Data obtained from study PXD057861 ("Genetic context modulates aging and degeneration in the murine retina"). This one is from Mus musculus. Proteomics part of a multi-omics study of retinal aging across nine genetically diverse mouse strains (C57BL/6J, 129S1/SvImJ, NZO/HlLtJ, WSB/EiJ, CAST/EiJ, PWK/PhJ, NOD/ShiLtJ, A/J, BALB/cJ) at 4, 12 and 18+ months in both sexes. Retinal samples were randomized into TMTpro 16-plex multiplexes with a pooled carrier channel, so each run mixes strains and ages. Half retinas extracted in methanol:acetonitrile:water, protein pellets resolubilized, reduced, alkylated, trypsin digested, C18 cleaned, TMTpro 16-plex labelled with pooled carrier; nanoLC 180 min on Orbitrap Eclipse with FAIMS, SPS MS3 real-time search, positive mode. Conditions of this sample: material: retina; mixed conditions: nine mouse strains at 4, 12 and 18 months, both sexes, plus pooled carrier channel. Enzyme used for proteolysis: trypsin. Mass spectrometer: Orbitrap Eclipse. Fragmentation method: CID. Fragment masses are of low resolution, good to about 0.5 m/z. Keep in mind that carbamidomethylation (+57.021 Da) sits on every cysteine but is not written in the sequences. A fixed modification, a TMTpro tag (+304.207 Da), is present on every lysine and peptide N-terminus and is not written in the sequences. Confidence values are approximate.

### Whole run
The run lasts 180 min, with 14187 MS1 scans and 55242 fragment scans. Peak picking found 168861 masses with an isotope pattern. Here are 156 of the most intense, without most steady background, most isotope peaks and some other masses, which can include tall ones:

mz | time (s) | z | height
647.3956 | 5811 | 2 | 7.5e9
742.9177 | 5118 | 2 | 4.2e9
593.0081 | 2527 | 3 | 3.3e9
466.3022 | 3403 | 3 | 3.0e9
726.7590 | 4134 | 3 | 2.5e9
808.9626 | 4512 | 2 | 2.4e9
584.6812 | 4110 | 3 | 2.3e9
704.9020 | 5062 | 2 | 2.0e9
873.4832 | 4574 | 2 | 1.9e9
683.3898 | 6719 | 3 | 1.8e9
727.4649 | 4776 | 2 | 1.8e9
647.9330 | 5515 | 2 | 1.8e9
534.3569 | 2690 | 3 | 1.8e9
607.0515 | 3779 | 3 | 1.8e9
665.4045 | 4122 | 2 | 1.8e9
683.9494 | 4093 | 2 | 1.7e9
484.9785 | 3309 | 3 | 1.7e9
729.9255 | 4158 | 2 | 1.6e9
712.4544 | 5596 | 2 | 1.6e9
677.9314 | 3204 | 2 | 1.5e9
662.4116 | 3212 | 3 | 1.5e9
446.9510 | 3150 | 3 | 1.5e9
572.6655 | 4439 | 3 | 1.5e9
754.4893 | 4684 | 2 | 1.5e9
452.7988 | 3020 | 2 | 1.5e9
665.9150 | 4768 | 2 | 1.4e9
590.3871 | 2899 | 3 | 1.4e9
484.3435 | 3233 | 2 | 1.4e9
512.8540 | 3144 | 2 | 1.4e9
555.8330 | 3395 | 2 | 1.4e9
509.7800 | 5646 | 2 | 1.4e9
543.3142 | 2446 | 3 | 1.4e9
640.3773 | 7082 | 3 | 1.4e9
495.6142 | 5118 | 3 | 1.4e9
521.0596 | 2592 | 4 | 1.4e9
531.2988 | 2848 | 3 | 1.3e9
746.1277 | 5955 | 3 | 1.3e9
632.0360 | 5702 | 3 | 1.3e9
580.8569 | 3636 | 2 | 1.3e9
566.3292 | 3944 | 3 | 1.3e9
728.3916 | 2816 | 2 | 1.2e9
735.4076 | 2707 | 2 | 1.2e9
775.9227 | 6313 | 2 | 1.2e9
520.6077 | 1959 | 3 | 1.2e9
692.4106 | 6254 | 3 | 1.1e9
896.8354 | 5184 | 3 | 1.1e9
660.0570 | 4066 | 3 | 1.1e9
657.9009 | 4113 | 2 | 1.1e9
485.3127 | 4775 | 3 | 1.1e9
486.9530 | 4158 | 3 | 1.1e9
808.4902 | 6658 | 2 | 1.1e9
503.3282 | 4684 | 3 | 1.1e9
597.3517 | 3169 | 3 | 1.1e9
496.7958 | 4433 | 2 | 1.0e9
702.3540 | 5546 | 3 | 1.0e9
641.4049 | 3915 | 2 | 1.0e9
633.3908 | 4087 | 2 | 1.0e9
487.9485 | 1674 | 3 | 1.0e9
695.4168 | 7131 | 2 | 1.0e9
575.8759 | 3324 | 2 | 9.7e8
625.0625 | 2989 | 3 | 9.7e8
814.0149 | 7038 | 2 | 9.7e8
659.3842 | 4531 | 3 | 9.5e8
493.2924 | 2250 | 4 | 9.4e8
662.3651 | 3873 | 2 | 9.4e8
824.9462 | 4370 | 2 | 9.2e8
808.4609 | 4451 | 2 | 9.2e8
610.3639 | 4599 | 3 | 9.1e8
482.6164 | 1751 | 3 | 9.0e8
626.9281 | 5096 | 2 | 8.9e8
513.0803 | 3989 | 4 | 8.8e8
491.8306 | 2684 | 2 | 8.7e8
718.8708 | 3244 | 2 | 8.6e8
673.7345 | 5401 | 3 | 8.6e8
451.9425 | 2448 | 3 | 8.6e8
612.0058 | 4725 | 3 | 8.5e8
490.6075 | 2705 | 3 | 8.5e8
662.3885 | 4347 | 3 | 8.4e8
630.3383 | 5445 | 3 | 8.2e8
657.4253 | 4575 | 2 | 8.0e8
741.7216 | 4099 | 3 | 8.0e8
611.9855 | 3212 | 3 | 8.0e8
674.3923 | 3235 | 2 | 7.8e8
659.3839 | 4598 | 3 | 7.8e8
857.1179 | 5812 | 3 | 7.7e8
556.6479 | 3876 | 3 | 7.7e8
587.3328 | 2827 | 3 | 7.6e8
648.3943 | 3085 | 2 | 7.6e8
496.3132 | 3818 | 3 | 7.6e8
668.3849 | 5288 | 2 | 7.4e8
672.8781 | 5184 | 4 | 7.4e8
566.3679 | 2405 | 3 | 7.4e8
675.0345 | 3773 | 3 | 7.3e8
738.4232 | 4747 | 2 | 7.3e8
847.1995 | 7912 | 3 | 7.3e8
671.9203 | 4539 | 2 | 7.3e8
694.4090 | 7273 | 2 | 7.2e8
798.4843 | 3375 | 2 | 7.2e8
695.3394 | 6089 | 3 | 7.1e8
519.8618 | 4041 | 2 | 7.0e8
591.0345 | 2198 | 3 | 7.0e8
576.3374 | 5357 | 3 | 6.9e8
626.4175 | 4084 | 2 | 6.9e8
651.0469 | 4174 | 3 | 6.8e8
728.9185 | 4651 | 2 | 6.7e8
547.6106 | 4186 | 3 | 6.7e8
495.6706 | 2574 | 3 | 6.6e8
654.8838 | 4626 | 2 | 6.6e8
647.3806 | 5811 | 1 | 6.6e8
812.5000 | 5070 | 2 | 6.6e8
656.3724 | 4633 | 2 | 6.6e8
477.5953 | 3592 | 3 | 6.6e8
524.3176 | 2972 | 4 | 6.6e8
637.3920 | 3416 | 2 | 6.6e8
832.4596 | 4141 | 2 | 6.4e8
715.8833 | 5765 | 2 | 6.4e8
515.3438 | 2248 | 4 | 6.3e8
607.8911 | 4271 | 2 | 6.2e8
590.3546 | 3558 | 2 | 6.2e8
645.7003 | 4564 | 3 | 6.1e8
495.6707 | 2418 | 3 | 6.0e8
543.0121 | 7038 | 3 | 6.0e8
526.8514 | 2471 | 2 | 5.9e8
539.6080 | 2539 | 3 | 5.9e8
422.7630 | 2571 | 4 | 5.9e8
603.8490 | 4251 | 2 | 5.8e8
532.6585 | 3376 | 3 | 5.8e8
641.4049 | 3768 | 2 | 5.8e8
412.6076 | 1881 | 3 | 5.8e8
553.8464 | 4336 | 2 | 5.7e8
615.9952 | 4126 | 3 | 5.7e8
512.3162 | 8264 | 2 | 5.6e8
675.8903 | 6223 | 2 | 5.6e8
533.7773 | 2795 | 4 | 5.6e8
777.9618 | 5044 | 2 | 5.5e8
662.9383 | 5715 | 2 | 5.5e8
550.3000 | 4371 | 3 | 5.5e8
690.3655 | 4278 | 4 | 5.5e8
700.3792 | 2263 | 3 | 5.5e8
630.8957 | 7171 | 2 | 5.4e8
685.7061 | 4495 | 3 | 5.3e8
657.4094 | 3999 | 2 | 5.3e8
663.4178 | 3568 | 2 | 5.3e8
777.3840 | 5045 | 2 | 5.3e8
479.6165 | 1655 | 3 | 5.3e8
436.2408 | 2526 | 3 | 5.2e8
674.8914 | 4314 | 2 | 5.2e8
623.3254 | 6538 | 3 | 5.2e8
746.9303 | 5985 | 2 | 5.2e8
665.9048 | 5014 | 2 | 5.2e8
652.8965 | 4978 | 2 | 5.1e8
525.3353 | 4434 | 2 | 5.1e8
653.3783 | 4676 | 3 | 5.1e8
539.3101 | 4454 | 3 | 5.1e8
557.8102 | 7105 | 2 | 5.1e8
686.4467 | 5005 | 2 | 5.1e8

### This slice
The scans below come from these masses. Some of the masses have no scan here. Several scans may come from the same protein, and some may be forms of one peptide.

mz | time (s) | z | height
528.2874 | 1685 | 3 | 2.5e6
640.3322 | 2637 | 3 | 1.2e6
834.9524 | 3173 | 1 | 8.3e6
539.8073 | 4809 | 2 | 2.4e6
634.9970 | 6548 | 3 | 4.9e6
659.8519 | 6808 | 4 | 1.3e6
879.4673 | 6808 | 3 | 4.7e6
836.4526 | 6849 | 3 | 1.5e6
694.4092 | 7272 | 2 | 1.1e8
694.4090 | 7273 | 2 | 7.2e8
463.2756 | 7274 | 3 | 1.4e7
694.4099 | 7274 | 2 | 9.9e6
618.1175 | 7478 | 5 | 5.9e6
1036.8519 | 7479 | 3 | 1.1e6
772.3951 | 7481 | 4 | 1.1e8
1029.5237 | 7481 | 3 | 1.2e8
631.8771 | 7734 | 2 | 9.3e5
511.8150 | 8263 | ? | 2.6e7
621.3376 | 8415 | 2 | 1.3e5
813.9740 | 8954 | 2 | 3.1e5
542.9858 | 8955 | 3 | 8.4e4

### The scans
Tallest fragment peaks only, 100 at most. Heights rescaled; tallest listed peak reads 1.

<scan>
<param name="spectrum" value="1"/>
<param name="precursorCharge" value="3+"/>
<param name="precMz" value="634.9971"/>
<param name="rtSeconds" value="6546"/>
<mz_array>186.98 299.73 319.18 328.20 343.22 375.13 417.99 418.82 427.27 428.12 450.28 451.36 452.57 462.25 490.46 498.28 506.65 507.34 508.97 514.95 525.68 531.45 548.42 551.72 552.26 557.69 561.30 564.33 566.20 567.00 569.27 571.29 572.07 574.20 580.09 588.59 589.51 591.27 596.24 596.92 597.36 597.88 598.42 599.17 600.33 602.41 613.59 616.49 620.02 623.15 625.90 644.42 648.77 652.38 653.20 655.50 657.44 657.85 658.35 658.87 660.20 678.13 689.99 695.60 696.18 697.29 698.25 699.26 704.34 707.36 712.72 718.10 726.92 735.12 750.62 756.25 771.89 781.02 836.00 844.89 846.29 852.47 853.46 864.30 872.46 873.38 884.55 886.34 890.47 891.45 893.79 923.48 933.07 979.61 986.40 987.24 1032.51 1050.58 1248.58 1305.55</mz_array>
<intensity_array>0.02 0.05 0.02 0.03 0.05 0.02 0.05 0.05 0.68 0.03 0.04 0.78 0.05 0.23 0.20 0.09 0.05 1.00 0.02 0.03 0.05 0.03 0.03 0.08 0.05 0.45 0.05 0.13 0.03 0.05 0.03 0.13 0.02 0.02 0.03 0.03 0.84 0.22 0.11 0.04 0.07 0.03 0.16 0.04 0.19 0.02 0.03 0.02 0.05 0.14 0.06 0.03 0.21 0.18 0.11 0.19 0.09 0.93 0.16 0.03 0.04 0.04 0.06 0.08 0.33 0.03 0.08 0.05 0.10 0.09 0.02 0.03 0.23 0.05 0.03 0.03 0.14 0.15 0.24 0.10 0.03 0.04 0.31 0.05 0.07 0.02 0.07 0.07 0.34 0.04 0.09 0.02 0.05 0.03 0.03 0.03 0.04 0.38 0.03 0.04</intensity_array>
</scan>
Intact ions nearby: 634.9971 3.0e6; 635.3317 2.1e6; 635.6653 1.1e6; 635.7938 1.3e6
Peak annotations: y1+ at 451.36, b5++ or y5++ at 462.25, a2+ at 561.30, b2-H2O+ at 571.29, b2+ at 589.51, y2+ at 598.42, y9++ at 657.85, b10++ at 726.92, b9+ at 1305.55
Best match: HM[Oxidation]NGYGSHTFK
Probability: 0.95
Protein: Catalase (Cat, P24270)

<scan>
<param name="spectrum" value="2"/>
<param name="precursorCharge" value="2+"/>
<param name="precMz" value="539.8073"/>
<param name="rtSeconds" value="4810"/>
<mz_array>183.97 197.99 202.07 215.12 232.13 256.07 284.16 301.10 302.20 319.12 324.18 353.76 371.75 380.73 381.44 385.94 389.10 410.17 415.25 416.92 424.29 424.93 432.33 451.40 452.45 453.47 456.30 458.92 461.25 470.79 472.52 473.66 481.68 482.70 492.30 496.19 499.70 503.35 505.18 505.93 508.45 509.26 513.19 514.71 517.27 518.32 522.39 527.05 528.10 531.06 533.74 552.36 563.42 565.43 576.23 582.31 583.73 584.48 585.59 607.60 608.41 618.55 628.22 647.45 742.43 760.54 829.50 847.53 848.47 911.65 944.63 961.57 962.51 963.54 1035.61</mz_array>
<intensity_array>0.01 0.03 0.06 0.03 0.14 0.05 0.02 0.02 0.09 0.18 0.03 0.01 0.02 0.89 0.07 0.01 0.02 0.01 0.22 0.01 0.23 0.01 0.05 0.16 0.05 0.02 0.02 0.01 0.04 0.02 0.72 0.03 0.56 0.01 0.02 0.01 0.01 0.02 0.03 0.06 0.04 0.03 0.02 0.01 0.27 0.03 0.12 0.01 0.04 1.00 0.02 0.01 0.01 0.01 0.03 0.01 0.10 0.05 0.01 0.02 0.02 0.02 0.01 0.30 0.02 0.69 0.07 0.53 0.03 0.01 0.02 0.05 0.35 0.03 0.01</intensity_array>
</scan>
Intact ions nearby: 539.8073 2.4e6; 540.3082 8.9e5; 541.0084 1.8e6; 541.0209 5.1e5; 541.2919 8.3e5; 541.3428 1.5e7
Peak annotations: y2-NH3+ at 215.12, y2+ at 232.13, y3-H2O+ at 301.10, y3-NH3+ at 302.20, y3+ at 319.12, y4-NH3+ at 415.25, y4+ at 432.33, b2+ at 461.25, y5+ at 503.35, parent-H2O++ at 531.06, b3+ at 576.23, b4+ at 647.45, b5+ at 760.54, b6-H2O+ at 829.50, b6+ at 847.53, b6+ isotope at 848.47, b7+ at 961.57
Best match: GVDALSNV
Probability: 0.99
Protein: Phosphoglycerate kinase 1 (Pgk1, P09411)

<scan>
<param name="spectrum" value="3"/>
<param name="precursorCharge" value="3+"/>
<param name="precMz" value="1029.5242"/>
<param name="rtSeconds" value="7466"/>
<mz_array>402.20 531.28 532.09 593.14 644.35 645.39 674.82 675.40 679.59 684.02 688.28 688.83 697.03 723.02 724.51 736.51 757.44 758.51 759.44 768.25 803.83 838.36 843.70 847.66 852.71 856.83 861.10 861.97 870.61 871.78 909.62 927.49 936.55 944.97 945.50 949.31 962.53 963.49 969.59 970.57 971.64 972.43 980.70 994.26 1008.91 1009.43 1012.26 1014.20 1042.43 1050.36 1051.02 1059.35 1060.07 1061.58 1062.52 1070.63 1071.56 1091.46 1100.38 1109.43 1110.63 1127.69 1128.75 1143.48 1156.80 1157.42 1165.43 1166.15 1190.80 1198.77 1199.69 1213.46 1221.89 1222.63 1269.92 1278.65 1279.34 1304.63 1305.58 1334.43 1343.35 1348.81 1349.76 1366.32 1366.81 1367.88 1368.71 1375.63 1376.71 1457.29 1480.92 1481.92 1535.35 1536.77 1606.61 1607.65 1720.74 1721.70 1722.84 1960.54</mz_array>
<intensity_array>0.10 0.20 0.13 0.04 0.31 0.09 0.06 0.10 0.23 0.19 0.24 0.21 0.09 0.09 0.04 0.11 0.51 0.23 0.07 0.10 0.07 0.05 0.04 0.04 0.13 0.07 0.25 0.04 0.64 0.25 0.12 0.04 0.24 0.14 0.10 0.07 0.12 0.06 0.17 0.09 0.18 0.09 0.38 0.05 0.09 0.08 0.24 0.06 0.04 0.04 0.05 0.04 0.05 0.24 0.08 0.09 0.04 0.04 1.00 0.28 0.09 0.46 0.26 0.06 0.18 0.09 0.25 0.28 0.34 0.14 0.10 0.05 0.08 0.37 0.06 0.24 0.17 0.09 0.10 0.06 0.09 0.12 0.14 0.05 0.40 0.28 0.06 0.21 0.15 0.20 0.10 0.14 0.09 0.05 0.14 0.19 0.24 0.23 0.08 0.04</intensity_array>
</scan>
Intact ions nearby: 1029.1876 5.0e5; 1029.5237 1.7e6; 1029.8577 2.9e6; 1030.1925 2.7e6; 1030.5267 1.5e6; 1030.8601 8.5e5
Peak annotations: y3+ at 402.20, y4+ at 531.28, y5+ at 644.35, y5+ isotope at 645.39, y13++ at 684.02, b4+ at 736.51, y6+ at 757.44, y6+ isotope at 758.51, b12++ at 803.83, y16-H2O++ at 847.66, b13++ at 861.10, y7+ at 870.61, y7+ isotope at 871.78, b14++ at 909.62, b15++ at 944.97, y18++ at 949.31, b6+ at 962.53, b6+ isotope at 963.49, y8+ at 969.59, y8+ isotope at 970.57, b16-H2O++ at 971.64, b16++ at 980.70, b17++ at 1008.91, b7+ at 1061.58, b7+ isotope at 1062.52, y9+ at 1070.63, y9+ isotope at 1071.56, b19-H2O++ at 1100.38, b19++ at 1109.43, y10+ at 1127.69, y10+ isotope at 1128.75, b20-H2O++ at 1156.80, b20++ at 1165.43, y11+ at 1198.77, y11+ isotope at 1199.69, b22++ at 1278.65, b9+ at 1304.63, b23++ at 1343.35, y13-H2O+ at 1348.81, y13-NH3+ at 1349.76, y13+ at 1366.81, y13+ isotope at 1367.88, b10+ at 1375.63, b10+ isotope at 1376.71, y14+ at 1480.92, b12+ at 1606.61, b13+ at 1720.74, b13+ isotope at 1721.70
Best match: DCVGPEVENACANPAAGTVILLENLR
Probability: 0.99
Protein: Phosphoglycerate kinase 1 (Pgk1, P09411)

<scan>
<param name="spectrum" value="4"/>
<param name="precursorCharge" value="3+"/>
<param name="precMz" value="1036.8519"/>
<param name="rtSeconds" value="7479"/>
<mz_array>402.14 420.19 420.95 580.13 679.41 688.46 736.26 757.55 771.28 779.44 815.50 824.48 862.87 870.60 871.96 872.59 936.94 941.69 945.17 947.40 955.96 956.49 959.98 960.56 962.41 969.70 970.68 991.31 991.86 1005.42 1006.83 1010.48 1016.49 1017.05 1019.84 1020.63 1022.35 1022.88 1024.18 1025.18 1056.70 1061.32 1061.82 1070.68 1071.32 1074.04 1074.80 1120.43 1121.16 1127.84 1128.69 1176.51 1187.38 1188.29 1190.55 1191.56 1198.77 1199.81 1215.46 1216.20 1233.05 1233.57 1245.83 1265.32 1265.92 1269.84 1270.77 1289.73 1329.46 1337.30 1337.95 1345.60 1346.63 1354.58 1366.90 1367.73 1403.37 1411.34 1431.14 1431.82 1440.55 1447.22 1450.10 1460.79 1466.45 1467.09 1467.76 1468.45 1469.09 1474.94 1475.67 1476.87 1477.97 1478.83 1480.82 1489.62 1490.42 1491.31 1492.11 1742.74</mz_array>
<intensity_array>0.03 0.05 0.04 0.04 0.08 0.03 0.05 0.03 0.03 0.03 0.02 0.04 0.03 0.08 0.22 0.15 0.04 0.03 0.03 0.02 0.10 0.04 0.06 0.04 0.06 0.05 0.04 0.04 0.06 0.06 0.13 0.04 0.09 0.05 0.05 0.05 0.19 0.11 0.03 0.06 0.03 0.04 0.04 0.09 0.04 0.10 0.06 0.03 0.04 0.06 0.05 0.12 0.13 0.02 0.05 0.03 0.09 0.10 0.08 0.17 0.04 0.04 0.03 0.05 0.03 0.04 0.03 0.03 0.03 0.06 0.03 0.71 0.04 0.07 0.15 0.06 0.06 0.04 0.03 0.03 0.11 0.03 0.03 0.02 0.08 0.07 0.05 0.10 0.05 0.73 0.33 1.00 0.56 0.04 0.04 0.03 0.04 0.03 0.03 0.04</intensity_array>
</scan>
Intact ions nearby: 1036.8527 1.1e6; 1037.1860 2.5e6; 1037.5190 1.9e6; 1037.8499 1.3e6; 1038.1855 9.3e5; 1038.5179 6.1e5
Peak annotations: no ion series assigned
Best match: unknown

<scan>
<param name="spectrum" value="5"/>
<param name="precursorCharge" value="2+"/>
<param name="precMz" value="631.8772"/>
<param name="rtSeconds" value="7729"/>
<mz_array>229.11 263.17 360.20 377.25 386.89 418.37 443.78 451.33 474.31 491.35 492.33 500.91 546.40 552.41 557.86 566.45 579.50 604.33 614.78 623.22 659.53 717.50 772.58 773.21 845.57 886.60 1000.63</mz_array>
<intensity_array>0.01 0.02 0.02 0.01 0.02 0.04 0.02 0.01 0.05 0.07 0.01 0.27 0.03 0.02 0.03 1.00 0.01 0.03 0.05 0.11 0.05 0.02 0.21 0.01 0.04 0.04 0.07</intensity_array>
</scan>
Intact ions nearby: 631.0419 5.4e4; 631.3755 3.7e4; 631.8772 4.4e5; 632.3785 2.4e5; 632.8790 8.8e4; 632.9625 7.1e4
Peak annotations: y2+ at 263.17, y3+ at 377.25, b1+ at 418.37, y4-NH3+ at 474.31, y4+ at 491.35, y4+ isotope at 492.33, b2+ at 546.40, y5+ at 604.33, parent-H2O++ at 623.22, b3+ at 659.53, b4+ at 772.58, y7+ at 845.57, b5+ at 886.60, b6+ at 1000.63
Best match: IQLINNML
Probability: 0.99
Protein: Phosphoglycerate kinase 1 (Pgk1, P09411)

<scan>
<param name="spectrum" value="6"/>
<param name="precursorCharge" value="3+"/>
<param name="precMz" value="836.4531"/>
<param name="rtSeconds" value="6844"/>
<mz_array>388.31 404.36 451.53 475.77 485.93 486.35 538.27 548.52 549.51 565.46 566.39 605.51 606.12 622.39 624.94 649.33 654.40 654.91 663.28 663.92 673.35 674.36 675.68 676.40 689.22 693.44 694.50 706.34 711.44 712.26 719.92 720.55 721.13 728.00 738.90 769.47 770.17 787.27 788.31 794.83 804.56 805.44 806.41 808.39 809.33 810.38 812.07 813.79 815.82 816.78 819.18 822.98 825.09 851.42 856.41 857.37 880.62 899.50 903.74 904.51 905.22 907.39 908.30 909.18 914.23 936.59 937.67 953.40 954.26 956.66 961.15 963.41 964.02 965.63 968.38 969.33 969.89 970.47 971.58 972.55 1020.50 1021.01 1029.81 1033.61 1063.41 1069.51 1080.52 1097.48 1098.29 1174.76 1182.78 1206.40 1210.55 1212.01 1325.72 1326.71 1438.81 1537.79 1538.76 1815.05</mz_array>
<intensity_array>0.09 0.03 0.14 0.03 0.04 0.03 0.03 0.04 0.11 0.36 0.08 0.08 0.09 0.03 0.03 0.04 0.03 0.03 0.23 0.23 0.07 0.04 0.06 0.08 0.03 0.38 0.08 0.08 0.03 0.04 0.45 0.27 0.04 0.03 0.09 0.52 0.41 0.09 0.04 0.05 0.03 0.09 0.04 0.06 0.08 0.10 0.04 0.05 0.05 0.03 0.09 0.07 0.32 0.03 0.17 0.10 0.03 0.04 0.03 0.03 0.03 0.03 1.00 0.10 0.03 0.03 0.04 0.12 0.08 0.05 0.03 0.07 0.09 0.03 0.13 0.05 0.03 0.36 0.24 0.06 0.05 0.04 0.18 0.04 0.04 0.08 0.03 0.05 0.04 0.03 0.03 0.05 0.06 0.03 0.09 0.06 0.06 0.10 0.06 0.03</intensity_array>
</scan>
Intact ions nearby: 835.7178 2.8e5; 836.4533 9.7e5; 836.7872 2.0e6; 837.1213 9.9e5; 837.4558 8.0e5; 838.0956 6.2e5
Peak annotations: b1+ at 404.36, y1+ at 451.53, b6++ at 549.51, y2+ at 565.46, y2+ isotope at 566.39, b7++ at 606.12, y8++ at 649.33, b8++ at 663.28, y3+ at 693.44, y3+ isotope at 694.50, b9++ at 719.92, b10++ at 769.47, b4+ at 805.44, b4+ isotope at 806.41, y4+ at 856.41, y4+ isotope at 857.37, b12++ at 908.30, y5-NH3+ at 953.40, y5-NH3+ isotope at 954.26, b5+ at 968.38, b5+ isotope at 969.33, y5+ at 970.47, y5+ isotope at 971.58, b6-NH3+ at 1080.52, b6+ at 1097.48, b6+ isotope at 1098.29, y7+ at 1182.78, b7+ at 1210.55, b8+ at 1325.72, b8+ isotope at 1326.71, b9+ at 1438.81, b10+ at 1537.79, b10+ isotope at 1538.76, b12+ at 1815.05
Best match: VWNTYELDLVNYQNK
Probability: 0.99
Protein: Cytoplasmic dynein 1 heavy chain 1 (Dync1h1, Q9JHU4)

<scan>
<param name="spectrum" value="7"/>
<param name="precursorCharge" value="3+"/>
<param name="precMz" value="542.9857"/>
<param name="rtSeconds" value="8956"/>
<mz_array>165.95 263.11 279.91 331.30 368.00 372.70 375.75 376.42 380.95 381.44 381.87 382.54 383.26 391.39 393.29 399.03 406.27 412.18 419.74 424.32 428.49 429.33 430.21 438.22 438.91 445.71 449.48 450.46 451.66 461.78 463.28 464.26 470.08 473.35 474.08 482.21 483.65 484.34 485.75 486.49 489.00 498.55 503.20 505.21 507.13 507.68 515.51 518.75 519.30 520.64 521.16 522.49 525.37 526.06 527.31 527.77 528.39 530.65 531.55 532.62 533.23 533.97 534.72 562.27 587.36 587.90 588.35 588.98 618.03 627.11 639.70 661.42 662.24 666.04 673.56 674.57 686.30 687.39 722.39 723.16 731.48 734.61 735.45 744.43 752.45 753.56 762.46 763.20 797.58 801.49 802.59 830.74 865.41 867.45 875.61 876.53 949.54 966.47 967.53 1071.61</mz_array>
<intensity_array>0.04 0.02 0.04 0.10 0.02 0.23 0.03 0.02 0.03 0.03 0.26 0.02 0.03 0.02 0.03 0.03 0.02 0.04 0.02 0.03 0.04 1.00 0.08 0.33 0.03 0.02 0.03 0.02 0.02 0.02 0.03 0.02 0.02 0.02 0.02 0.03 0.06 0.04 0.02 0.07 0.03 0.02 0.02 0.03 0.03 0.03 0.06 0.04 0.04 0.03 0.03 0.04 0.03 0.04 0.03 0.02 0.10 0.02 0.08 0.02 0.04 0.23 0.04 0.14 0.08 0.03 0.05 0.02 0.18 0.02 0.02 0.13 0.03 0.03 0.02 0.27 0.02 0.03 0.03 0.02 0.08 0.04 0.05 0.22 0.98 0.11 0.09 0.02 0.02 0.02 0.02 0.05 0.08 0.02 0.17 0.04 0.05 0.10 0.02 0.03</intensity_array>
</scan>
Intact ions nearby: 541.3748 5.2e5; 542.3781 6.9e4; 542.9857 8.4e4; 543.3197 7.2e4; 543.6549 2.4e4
Peak annotations: b4++ at 331.30, b5++ at 381.87, y3+ at 393.29, b6-H2O++ at 429.33, b6++ at 438.22, b2+ at 463.28, b3+ at 562.27, b9++ at 618.03, b4+ at 661.42, b4+ isotope at 662.24, b10++ at 674.57, b5-H2O+ at 744.43, y6+ at 752.45, y6+ isotope at 753.56, b5+ at 762.46, y7+ at 865.41, b6+ at 875.61, b6+ isotope at 876.53, y8+ at 966.47, y8+ isotope at 967.53, b8+ at 1071.61
Best match: ASVVTLPVYLNF
Probability: 0.99
Protein: Cytoplasmic dynein 1 heavy chain 1 (Dync1h1, Q9JHU4)

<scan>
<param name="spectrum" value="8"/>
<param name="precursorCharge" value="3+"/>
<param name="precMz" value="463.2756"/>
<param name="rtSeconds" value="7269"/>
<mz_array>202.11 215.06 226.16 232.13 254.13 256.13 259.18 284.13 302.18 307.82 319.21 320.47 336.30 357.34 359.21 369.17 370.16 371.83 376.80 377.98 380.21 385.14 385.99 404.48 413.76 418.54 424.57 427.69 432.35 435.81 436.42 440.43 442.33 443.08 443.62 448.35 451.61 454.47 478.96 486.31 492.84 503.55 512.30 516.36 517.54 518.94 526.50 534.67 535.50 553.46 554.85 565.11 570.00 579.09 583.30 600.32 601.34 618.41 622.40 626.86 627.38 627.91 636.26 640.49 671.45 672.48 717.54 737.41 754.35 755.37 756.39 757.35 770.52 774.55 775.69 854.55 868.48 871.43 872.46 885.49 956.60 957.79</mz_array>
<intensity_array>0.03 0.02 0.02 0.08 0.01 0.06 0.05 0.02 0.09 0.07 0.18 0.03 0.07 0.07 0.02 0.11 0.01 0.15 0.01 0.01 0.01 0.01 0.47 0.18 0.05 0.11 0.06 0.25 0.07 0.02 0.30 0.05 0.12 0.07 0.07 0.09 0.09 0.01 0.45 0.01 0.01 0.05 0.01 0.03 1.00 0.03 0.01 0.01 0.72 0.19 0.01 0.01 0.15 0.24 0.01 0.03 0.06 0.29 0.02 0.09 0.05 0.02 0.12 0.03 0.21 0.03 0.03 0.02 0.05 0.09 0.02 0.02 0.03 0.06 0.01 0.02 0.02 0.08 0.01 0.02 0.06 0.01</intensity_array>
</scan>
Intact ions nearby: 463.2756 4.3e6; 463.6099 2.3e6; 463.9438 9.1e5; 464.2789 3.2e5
Compared with scan 2, this peptide measures about 309.20 Da heavier. Recurring here: scan 2's y2+, y3+ and y4+. Shifted by that mass: scan 2's b2+ to 770.52 (b5+ here), b4+ to 956.60 (b7+ here).
Peak annotations: y2+ at 232.13, y3-NH3+ at 302.18, y3+ at 319.21, b5++ at 385.99, b1+ at 404.48, y4+ at 432.35, b7++ at 478.96, b2+ at 517.54, b8++ at 535.50, b9-H2O++ at 570.00, b9++ at 579.09, y6+ at 618.41, b10-H2O++ at 626.86, b10++ at 636.26, b4+ at 671.45, b4+ isotope at 672.48, y7+ at 717.54, b5+ at 770.52, y8+ at 774.55, y8+ isotope at 775.69, y9+ at 871.43, y9+ isotope at 872.46, b7+ at 956.60, b7+ isotope at 957.79
Best match: VLPGVDALSNV
Probability: 0.99
Protein: Phosphoglycerate kinase 1 (Pgk1, P09411)

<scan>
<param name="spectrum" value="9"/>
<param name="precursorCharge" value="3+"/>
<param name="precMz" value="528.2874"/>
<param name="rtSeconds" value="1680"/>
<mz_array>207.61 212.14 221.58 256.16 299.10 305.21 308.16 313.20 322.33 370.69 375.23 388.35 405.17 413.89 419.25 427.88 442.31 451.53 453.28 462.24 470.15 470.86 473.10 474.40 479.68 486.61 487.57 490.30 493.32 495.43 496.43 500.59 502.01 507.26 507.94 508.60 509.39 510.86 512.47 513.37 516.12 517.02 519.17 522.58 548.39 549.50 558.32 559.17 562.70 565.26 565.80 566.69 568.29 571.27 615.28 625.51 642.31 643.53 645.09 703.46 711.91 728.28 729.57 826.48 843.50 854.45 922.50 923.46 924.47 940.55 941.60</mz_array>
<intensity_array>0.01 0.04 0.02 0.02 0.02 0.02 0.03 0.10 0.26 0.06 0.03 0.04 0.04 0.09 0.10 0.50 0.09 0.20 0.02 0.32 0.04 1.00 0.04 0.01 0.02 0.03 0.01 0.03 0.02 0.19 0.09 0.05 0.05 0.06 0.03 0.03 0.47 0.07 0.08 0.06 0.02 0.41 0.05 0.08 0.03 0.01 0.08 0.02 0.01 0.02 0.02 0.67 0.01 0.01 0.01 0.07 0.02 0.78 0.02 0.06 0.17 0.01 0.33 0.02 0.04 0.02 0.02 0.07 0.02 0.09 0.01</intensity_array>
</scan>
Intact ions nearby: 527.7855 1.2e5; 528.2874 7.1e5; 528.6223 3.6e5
Peak annotations: b3++ at 322.33, b5++ at 427.88, b1+ at 442.31, y1+ at 451.53, y5++ at 470.86, b6++ at 509.39, y2-H2O+ at 548.39, y2-H2O+ isotope at 549.50, y2+ at 566.69, b3-H2O+ at 625.51, b3+ at 643.53, y3+ at 729.57, y4+ at 843.50, b5+ at 854.45, y5+ at 940.55, y5+ isotope at 941.60
Best match: HSNPNYDK
Probability: 0.99
Protein: Cytoplasmic dynein 1 heavy chain 1 (Dync1h1, Q9JHU4)

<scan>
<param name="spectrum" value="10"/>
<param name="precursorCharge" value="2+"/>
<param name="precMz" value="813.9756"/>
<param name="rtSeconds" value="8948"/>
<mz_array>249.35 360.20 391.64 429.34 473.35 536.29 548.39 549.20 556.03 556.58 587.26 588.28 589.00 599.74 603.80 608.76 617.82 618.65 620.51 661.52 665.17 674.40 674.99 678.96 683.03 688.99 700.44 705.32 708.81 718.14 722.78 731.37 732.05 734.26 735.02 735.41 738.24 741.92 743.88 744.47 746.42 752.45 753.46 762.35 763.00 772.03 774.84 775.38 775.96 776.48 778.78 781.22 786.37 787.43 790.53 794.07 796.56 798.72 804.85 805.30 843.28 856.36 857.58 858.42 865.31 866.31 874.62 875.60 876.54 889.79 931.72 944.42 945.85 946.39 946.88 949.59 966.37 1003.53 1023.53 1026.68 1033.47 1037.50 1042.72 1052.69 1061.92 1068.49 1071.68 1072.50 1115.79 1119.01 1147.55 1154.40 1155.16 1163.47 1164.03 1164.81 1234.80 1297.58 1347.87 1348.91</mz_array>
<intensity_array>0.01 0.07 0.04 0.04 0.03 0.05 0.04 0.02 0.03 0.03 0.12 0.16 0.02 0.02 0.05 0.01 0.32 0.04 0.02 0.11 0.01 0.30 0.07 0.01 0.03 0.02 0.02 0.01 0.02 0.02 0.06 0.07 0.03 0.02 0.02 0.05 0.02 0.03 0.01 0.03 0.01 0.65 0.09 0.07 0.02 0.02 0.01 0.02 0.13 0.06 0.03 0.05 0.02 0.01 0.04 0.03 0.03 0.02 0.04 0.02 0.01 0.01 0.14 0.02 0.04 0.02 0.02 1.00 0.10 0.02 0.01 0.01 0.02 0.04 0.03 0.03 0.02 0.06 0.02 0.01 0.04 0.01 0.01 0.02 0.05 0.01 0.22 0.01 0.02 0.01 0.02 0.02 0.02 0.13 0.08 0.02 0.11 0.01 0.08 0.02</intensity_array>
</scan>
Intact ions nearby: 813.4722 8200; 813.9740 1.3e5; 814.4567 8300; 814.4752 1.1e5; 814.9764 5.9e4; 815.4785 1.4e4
Same neutral mass as scan 7, in a different charge state and at about the same time. The peaks in common include that scan's b4+, b6+, b8+ and y6+.
Peak annotations: b4+ at 661.52, y6-NH3+ at 735.41, b5-H2O+ at 744.47, y6+ at 752.45, y6+ isotope at 753.46, b6-H2O+ at 857.58, b6-H2O+ isotope at 858.42, b6+ at 875.60, b6+ isotope at 876.54, y8-NH3+ at 949.59, b8+ at 1071.68, b8+ isotope at 1072.50, b9+ at 1234.80, b10+ at 1347.87, b10+ isotope at 1348.91
Best match: ASVVTLPVYLNF
Probability: 0.99
Protein: Cytoplasmic dynein 1 heavy chain 1 (Dync1h1, Q9JHU4)

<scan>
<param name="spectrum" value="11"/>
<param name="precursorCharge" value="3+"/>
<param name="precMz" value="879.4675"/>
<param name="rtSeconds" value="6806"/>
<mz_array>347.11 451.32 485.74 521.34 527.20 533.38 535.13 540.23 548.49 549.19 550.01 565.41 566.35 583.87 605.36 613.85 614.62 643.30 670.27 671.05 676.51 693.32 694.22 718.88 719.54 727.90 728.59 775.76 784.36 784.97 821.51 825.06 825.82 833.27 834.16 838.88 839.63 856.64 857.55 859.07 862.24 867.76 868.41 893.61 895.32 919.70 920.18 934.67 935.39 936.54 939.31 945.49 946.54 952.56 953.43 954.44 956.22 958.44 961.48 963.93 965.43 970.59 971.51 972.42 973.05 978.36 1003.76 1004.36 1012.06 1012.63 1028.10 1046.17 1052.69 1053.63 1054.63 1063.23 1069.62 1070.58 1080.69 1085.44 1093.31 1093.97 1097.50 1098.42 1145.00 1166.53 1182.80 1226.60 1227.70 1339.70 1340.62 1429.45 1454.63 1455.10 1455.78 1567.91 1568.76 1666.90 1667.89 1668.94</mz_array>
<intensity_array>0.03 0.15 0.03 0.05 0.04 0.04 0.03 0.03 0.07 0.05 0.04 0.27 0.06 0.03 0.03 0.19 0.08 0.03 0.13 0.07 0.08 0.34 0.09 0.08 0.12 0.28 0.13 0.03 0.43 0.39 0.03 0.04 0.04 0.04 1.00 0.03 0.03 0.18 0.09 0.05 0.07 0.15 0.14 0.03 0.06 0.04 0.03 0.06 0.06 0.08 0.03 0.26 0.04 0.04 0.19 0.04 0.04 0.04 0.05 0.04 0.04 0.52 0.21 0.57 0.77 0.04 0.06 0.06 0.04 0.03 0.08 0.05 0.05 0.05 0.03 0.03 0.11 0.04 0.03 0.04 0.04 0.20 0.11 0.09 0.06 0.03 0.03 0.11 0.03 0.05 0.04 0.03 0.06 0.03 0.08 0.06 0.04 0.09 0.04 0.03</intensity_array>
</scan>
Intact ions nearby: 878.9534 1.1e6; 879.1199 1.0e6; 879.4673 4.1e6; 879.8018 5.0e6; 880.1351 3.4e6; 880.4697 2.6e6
Relative to scan 6, the neutral mass is about 129.04 Da heavier. Recurring here: scan 6's y1+, y2+, y3+, y4+, y5+ and y7+. Moved by the same mass, divided by the ion's charge: that scan's b1+ to 533.38 (b2+ here), b4+ to 934.67 (b5+ here), b5+ to 1097.50 (b6+ here), b6+ to 1226.60 (b7+ here), b6++ to 613.85 (b7++ here).
Peak annotations: y1+ at 451.32, b2+ at 533.38, y2+ at 565.41, y2+ isotope at 566.35, b7++ at 613.85, b8++ at 670.27, y3-NH3+ at 676.51, y3+ at 693.32, y3+ isotope at 694.22, b9-H2O++ at 718.88, b3+ or b9-NH3++ at 719.54, b9++ at 727.90, b10++ at 784.36, b11++ at 834.16, y4+ at 856.64, y4+ isotope at 857.55, b5+ at 934.67, y5-H2O+ at 952.56, y5-NH3+ at 953.43, y5-NH3+ isotope at 954.44, y5+ at 970.59, y5+ isotope at 971.51, b13++ at 972.42, y6+ at 1069.62, y6+ isotope at 1070.58, b6+ at 1097.50, b6+ isotope at 1098.42, y7+ at 1182.80, b7+ at 1226.60, b7+ isotope at 1227.70, b8+ at 1339.70, b8+ isotope at 1340.62, b10+ at 1567.91, b10+ isotope at 1568.76, b11+ at 1666.90, b11+ isotope at 1667.89
Best match: EVWNTYELDLVNYQNK
Probability: 0.99
Protein: Cytoplasmic dynein 1 heavy chain 1 (Dync1h1, Q9JHU4)

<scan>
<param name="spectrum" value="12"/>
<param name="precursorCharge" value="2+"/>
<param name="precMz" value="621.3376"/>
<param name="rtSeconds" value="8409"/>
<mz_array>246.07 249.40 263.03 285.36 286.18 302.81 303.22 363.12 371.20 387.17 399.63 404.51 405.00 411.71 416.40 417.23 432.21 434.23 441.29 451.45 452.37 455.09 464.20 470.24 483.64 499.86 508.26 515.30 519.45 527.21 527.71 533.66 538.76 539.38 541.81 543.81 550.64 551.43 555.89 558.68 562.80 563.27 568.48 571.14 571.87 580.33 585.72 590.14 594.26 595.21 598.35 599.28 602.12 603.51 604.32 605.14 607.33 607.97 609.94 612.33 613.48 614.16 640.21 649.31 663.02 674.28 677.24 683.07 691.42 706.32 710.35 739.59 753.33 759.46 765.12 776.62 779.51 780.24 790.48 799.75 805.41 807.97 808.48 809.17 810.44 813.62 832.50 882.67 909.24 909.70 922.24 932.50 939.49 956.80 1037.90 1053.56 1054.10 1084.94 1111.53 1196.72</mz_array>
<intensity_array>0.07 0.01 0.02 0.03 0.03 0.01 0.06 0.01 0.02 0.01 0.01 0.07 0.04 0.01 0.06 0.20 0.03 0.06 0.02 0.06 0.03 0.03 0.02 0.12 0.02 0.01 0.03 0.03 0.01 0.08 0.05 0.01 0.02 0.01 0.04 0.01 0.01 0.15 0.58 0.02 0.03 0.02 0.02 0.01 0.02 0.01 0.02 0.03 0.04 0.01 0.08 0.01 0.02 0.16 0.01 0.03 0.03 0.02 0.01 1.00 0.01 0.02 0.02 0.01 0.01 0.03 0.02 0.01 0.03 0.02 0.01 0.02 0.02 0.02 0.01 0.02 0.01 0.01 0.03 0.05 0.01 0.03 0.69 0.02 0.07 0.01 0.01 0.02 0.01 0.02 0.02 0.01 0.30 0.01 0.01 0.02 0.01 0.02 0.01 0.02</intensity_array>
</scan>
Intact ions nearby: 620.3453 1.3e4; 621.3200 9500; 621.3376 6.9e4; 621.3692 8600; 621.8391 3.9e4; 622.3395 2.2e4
Peak annotations: y3+ at 303.22, y4-NH3+ at 417.23, y4+ at 434.23, b2+ at 551.43, parent-H2O++ at 612.33, y6-NH3+ at 674.28, y6+ at 691.42, b4+ at 808.48, b5+ at 939.49, b6+ at 1053.56
Best match: FVAWMNGL
Probability: 0.95
Protein: Cytoplasmic dynein 1 heavy chain 1 (Dync1h1, Q9JHU4)

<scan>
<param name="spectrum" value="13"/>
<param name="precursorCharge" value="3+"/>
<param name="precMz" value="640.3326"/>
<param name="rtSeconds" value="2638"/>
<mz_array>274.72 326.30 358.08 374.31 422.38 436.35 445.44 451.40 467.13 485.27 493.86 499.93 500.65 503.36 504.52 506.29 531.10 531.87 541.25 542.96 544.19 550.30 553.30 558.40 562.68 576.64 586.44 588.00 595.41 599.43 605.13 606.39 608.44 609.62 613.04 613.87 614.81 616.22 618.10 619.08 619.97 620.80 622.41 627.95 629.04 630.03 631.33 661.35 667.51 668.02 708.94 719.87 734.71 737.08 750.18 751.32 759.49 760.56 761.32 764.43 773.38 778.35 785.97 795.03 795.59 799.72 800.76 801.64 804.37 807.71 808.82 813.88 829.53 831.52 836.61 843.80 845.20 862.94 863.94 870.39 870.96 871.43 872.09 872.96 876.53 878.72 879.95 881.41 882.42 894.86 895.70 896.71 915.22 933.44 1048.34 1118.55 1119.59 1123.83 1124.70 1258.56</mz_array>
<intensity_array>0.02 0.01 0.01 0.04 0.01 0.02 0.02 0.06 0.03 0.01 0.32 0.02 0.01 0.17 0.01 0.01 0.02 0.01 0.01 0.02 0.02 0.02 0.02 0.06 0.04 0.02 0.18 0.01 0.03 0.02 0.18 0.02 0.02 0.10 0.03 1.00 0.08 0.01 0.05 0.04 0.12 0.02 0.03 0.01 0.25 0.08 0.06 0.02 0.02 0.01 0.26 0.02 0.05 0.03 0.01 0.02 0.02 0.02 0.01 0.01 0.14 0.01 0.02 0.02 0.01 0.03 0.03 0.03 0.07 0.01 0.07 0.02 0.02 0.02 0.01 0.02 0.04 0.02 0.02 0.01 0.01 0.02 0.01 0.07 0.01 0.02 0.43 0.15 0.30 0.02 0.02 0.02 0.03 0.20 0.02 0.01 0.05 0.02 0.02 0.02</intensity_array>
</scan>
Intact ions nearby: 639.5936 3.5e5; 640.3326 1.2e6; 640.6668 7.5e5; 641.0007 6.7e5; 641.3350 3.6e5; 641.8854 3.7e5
Peak annotations: b5++ at 436.35, y8++ at 467.13, b6++ at 493.86, y4+ at 503.36, y4+ isotope at 504.52, b7++ at 558.40, b3+ at 661.35, b10++ at 708.94, b11++ at 773.38, y7+ at 804.37, b13++ at 872.96, y8+ at 933.44, y9+ at 1048.34, y11+ at 1258.56
Best match: RSIPLDEGEDEAQR
Probability: 0.99
Protein: Cytoplasmic dynein 1 heavy chain 1 (Dync1h1, Q9JHU4)

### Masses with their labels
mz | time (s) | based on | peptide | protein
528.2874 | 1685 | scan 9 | HSNPNYDK | Dync1h1
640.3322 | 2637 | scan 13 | RSIPLDEGEDEAQR | Dync1h1
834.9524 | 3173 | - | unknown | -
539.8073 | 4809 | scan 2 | GVDALSNV | Pgk1
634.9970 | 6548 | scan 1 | HM[Oxidation]NGYGSHTFK | Cat
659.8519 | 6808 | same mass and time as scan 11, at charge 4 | EVWNTYELDLVNYQNK | Dync1h1
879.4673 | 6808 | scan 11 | EVWNTYELDLVNYQNK | Dync1h1
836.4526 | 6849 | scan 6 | VWNTYELDLVNYQNK | Dync1h1
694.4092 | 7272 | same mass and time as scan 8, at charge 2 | VLPGVDALSNV | Pgk1
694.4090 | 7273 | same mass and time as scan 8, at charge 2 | VLPGVDALSNV | Pgk1
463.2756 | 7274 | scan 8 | VLPGVDALSNV | Pgk1
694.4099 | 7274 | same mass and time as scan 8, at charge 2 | VLPGVDALSNV | Pgk1
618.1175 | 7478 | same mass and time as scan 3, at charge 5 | DCVGPEVENACANPAAGTVILLENLR | Pgk1
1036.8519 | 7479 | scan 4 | unknown | -
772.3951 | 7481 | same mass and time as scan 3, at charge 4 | DCVGPEVENACANPAAGTVILLENLR | Pgk1
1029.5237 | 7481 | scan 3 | DCVGPEVENACANPAAGTVILLENLR | Pgk1
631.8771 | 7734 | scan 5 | IQLINNML | Pgk1
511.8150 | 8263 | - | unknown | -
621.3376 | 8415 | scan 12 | FVAWMNGL | Dync1h1
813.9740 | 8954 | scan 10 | ASVVTLPVYLNF | Dync1h1
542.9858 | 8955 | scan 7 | ASVVTLPVYLNF | Dync1h1

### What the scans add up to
- Scans 2, 3, 5 and 8: 4 peptides of Phosphoglycerate kinase 1 (Pgk1, P09411). These scans cover residues 98-123, 221-228 and 407-417 of its 417 residues.
- Scans 6, 7, 9, 10, 11, 12 and 13: 6 peptides of Cytoplasmic dynein 1 heavy chain 1 (Dync1h1, Q9JHU4). These scans cover residues 1466-1481, 1983-1990, 2381-2394, 2947-2954 and 4600-4611 of its 4644 residues.